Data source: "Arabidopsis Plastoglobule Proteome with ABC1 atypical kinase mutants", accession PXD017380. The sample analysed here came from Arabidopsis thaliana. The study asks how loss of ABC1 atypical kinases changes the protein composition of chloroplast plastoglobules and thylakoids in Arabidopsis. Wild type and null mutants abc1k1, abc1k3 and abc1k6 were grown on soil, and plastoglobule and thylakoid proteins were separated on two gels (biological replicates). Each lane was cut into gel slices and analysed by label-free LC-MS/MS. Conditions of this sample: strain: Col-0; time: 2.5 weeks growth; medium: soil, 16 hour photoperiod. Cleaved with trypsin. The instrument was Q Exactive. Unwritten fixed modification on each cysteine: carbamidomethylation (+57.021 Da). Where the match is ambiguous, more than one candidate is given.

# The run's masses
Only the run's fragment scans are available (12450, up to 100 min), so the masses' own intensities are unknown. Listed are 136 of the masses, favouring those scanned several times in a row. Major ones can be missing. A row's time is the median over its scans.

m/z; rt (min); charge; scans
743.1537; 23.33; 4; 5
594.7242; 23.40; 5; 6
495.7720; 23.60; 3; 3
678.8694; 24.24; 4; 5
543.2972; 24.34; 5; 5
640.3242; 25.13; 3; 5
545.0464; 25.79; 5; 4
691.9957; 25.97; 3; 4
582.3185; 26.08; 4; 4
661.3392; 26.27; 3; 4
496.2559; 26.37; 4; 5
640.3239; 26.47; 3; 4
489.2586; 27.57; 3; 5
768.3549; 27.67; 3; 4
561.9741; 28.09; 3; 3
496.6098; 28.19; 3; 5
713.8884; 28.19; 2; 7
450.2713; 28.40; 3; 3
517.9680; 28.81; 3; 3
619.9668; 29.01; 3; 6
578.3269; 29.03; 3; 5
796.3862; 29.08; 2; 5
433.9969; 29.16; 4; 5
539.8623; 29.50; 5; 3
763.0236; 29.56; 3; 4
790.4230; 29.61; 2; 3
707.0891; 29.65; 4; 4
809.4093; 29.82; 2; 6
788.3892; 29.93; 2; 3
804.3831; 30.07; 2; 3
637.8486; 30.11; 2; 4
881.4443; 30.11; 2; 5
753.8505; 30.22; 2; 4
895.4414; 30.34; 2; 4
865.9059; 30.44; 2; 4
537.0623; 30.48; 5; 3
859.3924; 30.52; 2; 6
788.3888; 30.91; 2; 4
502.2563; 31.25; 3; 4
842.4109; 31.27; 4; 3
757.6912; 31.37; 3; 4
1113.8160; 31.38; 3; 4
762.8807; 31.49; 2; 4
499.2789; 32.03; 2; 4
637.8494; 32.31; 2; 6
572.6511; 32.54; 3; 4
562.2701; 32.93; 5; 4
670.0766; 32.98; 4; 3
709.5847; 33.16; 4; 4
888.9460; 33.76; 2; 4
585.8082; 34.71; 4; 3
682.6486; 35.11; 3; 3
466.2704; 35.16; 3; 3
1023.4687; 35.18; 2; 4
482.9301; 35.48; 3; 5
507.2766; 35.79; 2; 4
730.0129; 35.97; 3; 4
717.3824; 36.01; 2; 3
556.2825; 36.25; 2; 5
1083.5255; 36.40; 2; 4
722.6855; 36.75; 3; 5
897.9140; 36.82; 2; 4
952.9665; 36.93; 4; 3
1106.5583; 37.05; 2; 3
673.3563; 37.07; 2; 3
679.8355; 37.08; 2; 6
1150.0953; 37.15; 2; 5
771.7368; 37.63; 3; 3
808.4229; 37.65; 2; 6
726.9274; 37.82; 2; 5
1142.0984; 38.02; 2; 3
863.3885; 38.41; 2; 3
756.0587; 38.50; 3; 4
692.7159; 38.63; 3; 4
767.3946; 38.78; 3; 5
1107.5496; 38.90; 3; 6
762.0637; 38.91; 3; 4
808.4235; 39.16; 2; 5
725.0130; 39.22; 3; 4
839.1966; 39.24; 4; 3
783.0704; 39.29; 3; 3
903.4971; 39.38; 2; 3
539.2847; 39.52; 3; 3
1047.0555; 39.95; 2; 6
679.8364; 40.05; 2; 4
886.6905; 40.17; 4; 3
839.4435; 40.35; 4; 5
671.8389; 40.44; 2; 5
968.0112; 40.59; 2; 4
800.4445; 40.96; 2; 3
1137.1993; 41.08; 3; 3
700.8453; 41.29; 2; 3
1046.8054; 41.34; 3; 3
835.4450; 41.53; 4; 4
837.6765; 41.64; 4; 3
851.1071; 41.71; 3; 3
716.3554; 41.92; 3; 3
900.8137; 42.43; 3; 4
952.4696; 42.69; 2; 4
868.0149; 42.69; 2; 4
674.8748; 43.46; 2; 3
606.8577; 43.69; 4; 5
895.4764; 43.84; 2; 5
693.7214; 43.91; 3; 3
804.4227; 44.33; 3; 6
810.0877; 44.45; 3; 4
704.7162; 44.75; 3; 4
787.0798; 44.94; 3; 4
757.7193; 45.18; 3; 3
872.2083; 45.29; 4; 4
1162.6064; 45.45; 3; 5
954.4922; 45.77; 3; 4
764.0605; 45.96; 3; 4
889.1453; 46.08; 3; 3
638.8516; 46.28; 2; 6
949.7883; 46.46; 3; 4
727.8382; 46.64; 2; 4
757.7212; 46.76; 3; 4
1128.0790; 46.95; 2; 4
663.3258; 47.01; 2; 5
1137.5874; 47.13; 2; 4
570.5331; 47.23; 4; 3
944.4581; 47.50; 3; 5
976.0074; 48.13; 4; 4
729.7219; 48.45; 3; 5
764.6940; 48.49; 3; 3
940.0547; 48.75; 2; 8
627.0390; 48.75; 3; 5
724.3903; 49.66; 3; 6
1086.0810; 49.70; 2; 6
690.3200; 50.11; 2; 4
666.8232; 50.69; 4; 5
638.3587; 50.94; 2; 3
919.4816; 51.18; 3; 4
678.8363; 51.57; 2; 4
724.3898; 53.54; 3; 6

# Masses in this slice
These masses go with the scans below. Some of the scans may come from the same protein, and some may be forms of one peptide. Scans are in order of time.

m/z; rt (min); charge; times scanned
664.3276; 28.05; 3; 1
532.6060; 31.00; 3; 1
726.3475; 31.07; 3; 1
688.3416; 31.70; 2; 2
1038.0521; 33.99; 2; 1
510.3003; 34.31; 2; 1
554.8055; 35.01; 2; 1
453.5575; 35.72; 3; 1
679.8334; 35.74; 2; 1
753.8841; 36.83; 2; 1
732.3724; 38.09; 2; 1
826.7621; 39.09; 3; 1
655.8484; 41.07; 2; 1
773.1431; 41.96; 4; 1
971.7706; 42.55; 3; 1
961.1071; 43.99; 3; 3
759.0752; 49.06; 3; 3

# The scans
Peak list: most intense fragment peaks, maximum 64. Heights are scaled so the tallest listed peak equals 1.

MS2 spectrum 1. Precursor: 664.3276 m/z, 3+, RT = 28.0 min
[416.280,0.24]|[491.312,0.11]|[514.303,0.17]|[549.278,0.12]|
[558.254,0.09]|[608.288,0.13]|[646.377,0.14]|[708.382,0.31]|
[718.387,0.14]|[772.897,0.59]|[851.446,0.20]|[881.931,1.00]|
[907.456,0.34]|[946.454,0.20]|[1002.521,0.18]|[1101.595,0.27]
Peak identities: y9-H2O++ 491.312, y14++ 772.897, y16++ 881.931, y17++ 946.454
Proposed peptide: VEAM(+15.99)EDGEDEKNIVIVGK
Confidence: very likely
From: DEAD-box ATP-dependent RNA helicase 51 (RH51, Q9LIH9)

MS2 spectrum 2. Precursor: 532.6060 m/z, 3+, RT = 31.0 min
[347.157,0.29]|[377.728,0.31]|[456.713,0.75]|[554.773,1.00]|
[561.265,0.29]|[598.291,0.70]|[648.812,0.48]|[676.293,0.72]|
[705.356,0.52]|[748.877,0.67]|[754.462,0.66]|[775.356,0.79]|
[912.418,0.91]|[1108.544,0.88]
Peak identities: y8++ 456.713, y10++ 554.773, y5 561.265, y11++ 598.291, y12++ 648.812, y6 676.293, y13++ 705.356, y14++ 748.877, y7 775.356, y8 912.418, y10 1108.544
Proposed peptide: VSLTSPVHVDVDDGR
Confidence: near certain
From: DEAD-box ATP-dependent RNA helicase 51 (RH51, Q9LIH9)

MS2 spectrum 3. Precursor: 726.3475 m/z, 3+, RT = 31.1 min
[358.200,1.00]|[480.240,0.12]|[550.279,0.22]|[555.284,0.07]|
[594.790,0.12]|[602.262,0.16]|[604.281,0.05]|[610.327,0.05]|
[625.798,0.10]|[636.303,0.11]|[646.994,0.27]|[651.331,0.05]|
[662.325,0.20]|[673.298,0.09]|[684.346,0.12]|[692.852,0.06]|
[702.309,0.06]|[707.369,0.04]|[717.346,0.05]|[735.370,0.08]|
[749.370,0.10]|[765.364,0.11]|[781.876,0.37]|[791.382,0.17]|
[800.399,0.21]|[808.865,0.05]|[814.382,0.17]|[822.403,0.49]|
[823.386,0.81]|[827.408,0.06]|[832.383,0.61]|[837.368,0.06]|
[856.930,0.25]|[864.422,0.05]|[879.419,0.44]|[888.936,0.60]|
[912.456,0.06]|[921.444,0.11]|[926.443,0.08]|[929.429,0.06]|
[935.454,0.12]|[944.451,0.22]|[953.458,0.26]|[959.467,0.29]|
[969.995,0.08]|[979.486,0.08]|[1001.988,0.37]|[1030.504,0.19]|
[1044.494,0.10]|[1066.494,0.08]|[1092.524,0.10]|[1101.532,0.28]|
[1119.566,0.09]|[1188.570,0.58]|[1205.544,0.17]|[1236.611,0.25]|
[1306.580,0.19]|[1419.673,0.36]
Peak identities: y8++ 480.240, internal-PELTN 555.284, y11++ 594.790, y5 636.303, y12++ 651.331, y6 735.370, y14++ 781.876, y7 822.403, y15-H2O++ 823.386, y16++ 888.936, y17-H2O++ 944.451, y17++ 953.458, y8 959.467, y18++ 1001.988, y9 1030.504, y10 1101.532, y11 1188.570
Proposed peptide: SSPELTNM(+15.99)LSAAHSVYDPNK
Confidence: near certain
From: hypothetical protein (AT9943_LOCUS14718, A0A7G2EZS6)

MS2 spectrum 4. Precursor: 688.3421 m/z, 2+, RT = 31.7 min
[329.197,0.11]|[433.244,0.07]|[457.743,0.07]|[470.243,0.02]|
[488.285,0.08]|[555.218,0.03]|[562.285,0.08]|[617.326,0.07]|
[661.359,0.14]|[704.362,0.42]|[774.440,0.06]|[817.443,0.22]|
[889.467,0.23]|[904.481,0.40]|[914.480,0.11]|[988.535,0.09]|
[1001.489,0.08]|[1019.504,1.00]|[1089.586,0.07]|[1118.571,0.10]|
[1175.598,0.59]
Peak identities: y4 488.285, y5 617.326, y6 704.362, y7 817.443, y8 904.481, y9-H2O 1001.489, y9 1019.504, y10 1118.571, y11 1175.598
Proposed peptide: AEGVDSLSEAELR
Confidence: near certain
From: Mitochondrial proton/calcium exchanger protein (LETM1, F4J9G6)

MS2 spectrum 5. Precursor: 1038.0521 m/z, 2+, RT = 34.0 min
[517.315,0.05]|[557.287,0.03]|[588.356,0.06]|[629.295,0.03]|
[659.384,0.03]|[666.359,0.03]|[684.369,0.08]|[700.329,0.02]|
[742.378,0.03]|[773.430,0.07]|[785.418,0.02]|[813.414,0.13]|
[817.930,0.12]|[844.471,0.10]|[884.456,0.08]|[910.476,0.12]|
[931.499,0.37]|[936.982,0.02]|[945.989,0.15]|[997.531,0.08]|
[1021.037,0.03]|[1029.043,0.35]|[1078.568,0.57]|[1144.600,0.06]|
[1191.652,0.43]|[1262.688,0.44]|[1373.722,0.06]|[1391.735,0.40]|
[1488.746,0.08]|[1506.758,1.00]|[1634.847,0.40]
Peak identities: y5 517.315, y6 588.356, y7 659.384, b7-H2O 666.359, b7 684.369, y8 773.430, a8 785.418, b8 813.414, y16++ 817.930, y9 844.471, b9 884.456, y18++ 910.476, y10 931.499, y19-H2O++ 936.982, y19++ 945.989, b10 997.531, prec-H2O++ 1029.043, y11 1078.568, b11 1144.600, y12 1191.652, y13 1262.688, y14-H2O 1373.722, y14 1391.735, y15-H2O 1488.746, y15 1506.758, y16 1634.847
Proposed peptide: ALAGQKDEALFSANAAALASR
Confidence: near certain
From: 5-methyltetrahydropteroyltriglutamate--homocysteine methyltransferase 1 (MS1, O50008)

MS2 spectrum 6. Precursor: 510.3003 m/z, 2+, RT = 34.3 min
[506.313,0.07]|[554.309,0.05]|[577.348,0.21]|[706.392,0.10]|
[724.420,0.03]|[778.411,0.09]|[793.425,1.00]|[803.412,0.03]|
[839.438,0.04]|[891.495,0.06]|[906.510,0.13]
Peak identities: y4 506.313, y5 577.348, y6 706.392, y7 793.425, y8 906.510
Proposed peptide: LLSEAAFIR
Confidence: near certain
From: Ribonuclease II, chloroplastic/mitochondrial (RNR1, Q6NQJ6)

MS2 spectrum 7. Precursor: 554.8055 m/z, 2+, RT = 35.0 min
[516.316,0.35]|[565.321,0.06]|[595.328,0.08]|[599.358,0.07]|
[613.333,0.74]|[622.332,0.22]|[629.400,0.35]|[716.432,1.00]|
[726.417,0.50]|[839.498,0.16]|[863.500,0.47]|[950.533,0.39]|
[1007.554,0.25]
Peak identities: y4 516.316, y5 629.400, y6 716.432, y7 863.500, y8 950.533, y9 1007.554
Proposed peptide: TGSFSLVLER
Confidence: near certain
From: Phosphoglucan phosphatase LSF1, chloroplastic (LSF1, F4J117)

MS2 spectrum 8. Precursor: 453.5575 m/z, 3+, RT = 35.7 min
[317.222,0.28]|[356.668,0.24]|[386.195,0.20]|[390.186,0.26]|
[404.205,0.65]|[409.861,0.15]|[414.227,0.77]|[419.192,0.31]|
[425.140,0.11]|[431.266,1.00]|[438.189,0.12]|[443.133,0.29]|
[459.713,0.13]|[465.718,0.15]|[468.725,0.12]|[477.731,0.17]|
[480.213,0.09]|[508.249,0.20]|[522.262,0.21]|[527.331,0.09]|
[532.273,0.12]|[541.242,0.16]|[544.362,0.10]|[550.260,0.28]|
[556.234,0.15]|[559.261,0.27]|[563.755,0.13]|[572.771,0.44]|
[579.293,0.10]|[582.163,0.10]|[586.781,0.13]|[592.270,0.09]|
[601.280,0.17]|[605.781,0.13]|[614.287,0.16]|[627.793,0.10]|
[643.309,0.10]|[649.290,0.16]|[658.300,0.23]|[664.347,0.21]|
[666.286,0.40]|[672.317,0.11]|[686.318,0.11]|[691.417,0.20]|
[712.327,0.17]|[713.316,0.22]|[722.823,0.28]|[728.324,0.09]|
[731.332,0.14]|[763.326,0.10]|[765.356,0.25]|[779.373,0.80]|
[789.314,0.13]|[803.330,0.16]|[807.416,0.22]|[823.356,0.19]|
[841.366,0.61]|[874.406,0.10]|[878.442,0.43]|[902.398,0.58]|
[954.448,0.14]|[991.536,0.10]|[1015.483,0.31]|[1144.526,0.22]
Peak identities: no ion series assigned
Proposed peptide: no reliable match

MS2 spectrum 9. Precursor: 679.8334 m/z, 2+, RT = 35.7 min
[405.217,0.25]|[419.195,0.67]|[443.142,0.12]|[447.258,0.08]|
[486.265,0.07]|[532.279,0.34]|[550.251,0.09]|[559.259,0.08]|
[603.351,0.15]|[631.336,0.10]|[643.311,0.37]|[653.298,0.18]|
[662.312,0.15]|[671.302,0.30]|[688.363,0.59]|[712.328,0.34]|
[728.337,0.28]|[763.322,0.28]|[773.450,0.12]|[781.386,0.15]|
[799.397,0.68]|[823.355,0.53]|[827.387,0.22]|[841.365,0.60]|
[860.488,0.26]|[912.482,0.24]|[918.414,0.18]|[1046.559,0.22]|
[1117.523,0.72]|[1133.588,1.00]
Peak identities: b3 405.217, y3 419.195, y4 532.279, y9-H2O++ 550.251, y9++ 559.259, y5 631.336, b5-H2O 653.298, b5 671.302, y6 688.363, a7 799.397, y7-H2O 823.355, b7 827.387, y7 841.365, y9 1117.523
Proposed peptide: LQYLEGVIDER and an aluminium ion in place of three protons (+23.958 Da), position not fixed by the fragments
Confidence: very likely
From: Lipoxygenase 2, chloroplastic (LOX2, P38418)

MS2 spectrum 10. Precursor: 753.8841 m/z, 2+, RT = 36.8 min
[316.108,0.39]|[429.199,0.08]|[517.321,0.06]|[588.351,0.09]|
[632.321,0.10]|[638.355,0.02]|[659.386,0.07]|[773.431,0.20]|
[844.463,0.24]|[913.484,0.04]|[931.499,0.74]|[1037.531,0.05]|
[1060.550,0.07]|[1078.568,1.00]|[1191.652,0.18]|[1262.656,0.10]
Against scan 5, the neutral mass is about 568.34 Da lighter. The peaks in common include scan 5's y6, y7, y8, y9, y10, y11 and y12. Moved by the same mass: that scan's b10 to 429.199 (b4 here).
Peak identities: b4 429.199, y6 588.351, y7 659.386, y8 773.431, y9 844.463, y10-H2O 913.484, y10 931.499, y11-H2O 1060.550, y11 1078.568, y12 1191.652
Proposed peptide: DEALFSANAAALASR
Confidence: near certain
From: 5-methyltetrahydropteroyltriglutamate--homocysteine methyltransferase 1 (MS1, O50008)

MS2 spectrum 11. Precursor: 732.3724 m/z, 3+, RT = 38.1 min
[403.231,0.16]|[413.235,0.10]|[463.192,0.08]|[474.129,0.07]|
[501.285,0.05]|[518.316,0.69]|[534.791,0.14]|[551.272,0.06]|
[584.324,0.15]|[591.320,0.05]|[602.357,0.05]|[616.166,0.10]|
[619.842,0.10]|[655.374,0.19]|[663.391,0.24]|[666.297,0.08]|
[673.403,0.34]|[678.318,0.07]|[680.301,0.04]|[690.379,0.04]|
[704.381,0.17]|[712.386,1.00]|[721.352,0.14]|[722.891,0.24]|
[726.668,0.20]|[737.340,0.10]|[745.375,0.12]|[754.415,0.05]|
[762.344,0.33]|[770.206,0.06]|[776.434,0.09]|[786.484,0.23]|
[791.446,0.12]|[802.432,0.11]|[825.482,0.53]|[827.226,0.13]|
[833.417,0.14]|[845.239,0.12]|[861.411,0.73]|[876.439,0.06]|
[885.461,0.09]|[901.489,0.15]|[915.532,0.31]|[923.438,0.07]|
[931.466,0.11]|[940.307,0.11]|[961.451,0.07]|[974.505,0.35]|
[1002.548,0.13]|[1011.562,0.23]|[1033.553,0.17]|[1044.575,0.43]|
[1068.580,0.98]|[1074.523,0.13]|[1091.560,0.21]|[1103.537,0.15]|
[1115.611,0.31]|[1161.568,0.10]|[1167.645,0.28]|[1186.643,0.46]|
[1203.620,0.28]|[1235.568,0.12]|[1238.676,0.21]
Peak identities: no ion series assigned
Proposed peptide: unknown

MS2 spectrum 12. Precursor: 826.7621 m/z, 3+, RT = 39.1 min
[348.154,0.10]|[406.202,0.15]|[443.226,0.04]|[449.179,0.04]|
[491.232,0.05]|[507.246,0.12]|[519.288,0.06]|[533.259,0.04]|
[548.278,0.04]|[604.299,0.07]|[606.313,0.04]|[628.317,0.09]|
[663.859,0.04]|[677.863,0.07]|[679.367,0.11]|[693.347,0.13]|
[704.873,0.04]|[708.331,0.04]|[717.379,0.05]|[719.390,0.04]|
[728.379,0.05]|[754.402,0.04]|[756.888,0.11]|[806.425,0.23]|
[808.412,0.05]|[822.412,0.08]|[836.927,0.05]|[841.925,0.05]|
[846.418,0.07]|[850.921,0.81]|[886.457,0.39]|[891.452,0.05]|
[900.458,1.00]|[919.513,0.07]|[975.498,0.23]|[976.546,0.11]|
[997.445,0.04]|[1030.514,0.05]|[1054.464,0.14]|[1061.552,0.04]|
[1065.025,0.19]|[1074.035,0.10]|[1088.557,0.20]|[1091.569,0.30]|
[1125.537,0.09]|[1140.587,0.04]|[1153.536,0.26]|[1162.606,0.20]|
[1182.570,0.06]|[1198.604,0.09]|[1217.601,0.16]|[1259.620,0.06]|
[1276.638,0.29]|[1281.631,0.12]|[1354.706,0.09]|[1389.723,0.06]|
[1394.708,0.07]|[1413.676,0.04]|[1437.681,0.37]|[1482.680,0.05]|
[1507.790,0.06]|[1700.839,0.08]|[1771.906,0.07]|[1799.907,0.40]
Peak identities: internal-PYS 348.154, b3 406.202, b4 519.288, b11++ 628.317, b12++ 677.863, y6 679.367, b13++ 728.379, b14++ 756.888, b15++ 822.412, b16-H2O++ 841.925, b16++ 850.921, b17-H2O++ 891.452, b17++ 900.458, b19++ 1030.514, b9 1061.552, b20-H2O++ 1065.025, b20++ 1074.035, b10 1198.604, b12 1354.706, b16 1700.839, a17 1771.906, b17 1799.907
Proposed peptide: YELLKPTSEHGVTGMGVPYSISI
Confidence: near certain
From: Lipoxygenase 2, chloroplastic (LOX2, P38418)
Apparently also in the isolation window: TLGYELEEIAEQEK, charge 2, m/z 826.41; its peaks: y4 533.259, y5 604.299, y6 717.379, y7 846.418, y9 1088.557, y10 1217.601, y12 1437.681

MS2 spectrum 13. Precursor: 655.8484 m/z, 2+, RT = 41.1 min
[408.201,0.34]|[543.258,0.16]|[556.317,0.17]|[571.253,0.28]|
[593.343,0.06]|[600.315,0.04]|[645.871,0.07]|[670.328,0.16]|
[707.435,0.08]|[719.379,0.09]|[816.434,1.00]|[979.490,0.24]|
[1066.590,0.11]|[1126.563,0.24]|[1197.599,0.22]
Peak identities: y4 556.317, internal-FYPY 571.253, internal-PYFYV 670.328, y5 719.379, y6 816.434, y7 979.490, y8 1126.563, y9 1197.599
Proposed peptide: IAFYPYFYVK
Confidence: near certain
From: Cytochrome b (MT-CYB, P42792)

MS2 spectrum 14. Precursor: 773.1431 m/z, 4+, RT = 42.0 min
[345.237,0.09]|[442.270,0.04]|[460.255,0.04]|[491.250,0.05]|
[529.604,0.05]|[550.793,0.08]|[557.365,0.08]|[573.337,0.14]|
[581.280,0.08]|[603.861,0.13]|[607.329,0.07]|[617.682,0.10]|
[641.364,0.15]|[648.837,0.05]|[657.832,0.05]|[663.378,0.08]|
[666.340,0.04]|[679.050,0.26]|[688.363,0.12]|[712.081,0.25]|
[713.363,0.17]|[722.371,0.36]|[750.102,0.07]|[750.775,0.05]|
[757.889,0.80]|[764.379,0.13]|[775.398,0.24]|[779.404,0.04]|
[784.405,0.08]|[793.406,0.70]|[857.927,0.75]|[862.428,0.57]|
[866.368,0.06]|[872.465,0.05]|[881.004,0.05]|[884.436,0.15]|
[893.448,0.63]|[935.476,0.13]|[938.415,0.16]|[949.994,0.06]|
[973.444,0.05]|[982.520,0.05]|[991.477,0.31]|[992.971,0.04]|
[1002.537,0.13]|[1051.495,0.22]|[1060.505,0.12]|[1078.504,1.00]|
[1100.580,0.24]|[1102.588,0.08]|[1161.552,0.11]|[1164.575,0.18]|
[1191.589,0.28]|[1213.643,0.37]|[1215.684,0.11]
Peak identities: y4 460.255, y5 573.337, b11++ 607.329, b12-H2O++ 648.837, y6 688.363, b13-H2O++ 713.363, b13++ 722.371, b14++ 757.889, y7 775.398, y15-H2O++ 779.404, b15-H2O++ 784.405, b15++ 793.406, b16++ 857.927, y8 862.428, b17-H2O++ 884.436, b17++ 893.448, b18++ 949.994, y9 991.477, y10-H2O 1060.505, y10 1078.504, y11 1191.589, b11 1213.643
Proposed peptide: LNLPTHHSEAITEAAEALLSESSDIDAVR
Confidence: near certain
From: Ribonuclease II, chloroplastic/mitochondrial (RNR1, Q6NQJ6)

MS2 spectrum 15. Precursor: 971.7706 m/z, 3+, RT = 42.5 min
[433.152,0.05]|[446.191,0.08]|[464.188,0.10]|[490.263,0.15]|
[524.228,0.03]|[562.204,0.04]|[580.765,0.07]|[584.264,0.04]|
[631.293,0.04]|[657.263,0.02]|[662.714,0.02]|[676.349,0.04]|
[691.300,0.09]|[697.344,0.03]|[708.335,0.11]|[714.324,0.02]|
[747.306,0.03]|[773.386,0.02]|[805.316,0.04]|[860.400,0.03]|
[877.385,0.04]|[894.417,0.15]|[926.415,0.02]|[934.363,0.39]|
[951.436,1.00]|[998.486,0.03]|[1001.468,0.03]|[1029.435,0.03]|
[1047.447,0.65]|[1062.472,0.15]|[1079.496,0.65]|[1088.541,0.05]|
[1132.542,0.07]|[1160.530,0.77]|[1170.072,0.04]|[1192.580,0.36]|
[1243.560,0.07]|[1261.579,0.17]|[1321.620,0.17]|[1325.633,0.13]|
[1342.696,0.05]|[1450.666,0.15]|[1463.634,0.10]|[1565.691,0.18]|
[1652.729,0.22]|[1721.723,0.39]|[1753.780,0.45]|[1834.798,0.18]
Peak identities: y4 490.263, b8++ 524.228, b9++ 580.765, b10++ 631.293, y5-NH3 691.300, internal-PDEELI 697.344, y5 708.335, b6 805.316, y14++ 877.385, y6 894.417, b7 934.363, y7 951.436, b8-H2O 1029.435, b8 1047.447, y8-NH3 1062.472, y8 1079.496, a9 1132.542, b9 1160.530, y9 1192.580, b10-H2O 1243.560, b10 1261.579, y10 1321.620, y11 1450.666, b12 1463.634, y12 1565.691, y13 1652.729, b14 1721.723, y14 1753.780, b15 1834.798
Proposed peptide: HYYPDEELITSDEELQGWW(+31.99)SEVR
Confidence: likely
Competing matches: HYYPDEELITSDEELQGW(+31.99)WSEVR (long shot)
The doubt is over which residue is modified.
From: Lipoxygenase 2, chloroplastic (LOX2, P38418)

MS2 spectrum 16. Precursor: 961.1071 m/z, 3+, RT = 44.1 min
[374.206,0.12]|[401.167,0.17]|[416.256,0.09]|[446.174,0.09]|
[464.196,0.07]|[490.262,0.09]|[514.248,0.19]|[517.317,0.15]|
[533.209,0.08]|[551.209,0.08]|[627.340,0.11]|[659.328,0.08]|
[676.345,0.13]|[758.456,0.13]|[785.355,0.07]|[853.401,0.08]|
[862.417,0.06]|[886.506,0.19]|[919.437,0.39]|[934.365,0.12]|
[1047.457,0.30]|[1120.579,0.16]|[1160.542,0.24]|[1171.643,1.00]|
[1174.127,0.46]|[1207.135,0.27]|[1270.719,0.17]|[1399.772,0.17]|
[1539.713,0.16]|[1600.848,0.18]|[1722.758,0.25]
Peak identities: b3-H2O 446.174, b3 464.196, y4 490.262, y5-NH3 659.328, y5 676.345, y6 862.417, y7 919.437, b7 934.365, b8 1047.457, b9 1160.542
Proposed peptide: HYYPDEELITSDEELQGWWSEVR
Confidence: very likely
From: Lipoxygenase 2, chloroplastic (LOX2, P38418)

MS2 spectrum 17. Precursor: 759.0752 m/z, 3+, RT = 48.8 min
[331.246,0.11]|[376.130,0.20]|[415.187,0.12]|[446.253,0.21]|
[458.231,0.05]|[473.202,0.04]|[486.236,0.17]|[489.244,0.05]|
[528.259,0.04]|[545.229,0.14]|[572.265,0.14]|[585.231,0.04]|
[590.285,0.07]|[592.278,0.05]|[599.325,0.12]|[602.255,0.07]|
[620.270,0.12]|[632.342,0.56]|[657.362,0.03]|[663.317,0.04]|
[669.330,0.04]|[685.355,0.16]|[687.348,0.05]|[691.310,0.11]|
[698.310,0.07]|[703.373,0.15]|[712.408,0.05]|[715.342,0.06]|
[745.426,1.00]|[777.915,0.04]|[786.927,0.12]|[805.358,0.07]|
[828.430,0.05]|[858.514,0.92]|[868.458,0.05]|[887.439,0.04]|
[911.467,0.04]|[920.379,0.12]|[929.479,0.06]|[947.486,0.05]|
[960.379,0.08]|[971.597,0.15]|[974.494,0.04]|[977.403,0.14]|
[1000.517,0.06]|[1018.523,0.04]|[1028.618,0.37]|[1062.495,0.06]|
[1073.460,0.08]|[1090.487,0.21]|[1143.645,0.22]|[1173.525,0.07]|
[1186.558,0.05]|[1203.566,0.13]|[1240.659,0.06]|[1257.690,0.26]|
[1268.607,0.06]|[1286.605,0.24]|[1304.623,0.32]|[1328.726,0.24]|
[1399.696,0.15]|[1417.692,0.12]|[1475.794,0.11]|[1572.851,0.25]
Peak identities: internal-PDYP 473.202, internal-LWDA 486.236, internal-PFANDG 602.255, internal-PDYPF 620.270, y5 632.342, b6-H2O 685.355, internal-PDYPFA 691.310, b6 703.373, y6 745.426, y14-H2O++ 777.915, y14++ 786.927, y7 858.514, y15++ 868.458, b8-H2O 929.479, b8 947.486, y8 971.597, y17++ 974.494, b9-H2O 1000.517, b9 1018.523, y9 1028.618, y10 1143.645, y11-NH3 1240.659, y11 1257.690, b12-H2O 1286.605, b12 1304.623, y12 1328.726, b13-H2O 1399.696, b13 1417.692, y13 1475.794, y14 1572.851
Proposed peptide: LTIPDYPFANDGLILWDAIK
Confidence: near certain
From: Lipoxygenase 2, chloroplastic (LOX2, P38418)

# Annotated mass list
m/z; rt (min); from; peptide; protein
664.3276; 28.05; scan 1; VEAM(+15.99)EDGEDEKNIVIVGK; RH51
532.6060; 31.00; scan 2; VSLTSPVHVDVDDGR; RH51
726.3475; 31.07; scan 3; SSPELTNM(+15.99)LSAAHSVYDPNK; hypothetical protein (A0A7G2EZS6)
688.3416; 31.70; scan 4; AEGVDSLSEAELR; LETM1
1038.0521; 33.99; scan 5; ALAGQKDEALFSANAAALASR; MS1
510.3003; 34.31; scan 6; LLSEAAFIR; RNR1
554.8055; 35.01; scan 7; TGSFSLVLER; LSF1
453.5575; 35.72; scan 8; unlabelled; -
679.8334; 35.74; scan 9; LQYLEGVIDER with an aluminium ion in place of three protons (+23.958 Da); the site is not settled; LOX2
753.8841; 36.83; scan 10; DEALFSANAAALASR; MS1
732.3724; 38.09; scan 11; unlabelled; -
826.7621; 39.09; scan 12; YELLKPTSEHGVTGMGVPYSISI; LOX2
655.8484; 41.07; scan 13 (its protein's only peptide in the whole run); IAFYPYFYVK; MT-CYB (rests on one peptide)
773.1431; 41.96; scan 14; LNLPTHHSEAITEAAEALLSESSDIDAVR; RNR1
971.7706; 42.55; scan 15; HYYPDEELITSDEELQGWW(+31.99)SEVR (site uncertain); LOX2
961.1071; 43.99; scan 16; HYYPDEELITSDEELQGWWSEVR; LOX2
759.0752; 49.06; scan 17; LTIPDYPFANDGLILWDAIK; LOX2

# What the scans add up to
- Scans 1 and 2: 2 peptides of DEAD-box ATP-dependent RNA helicase 51 (RH51, Q9LIH9). These scans cover residues 66-83 and 287-301 of its 568 residues.
- Scans 5 and 10: 2 peptides of 5-methyltetrahydropteroyltriglutamate--homocysteine methyltransferase 1 (MS1, O50008). These scans cover residues 367-387 of its 765 residues.
- Scans 6 and 14: 2 peptides of Ribonuclease II, chloroplastic/mitochondrial (RNR1, Q6NQJ6). These scans cover residues 370-398 and 541-549 of its 803 residues.
- Scans 9, 12, 15, 16 and 17: 4 peptides of Lipoxygenase 2, chloroplastic (LOX2, P38418). These scans cover residues 659-678, 687-709, 847-857 and 874-896 of its 896 residues.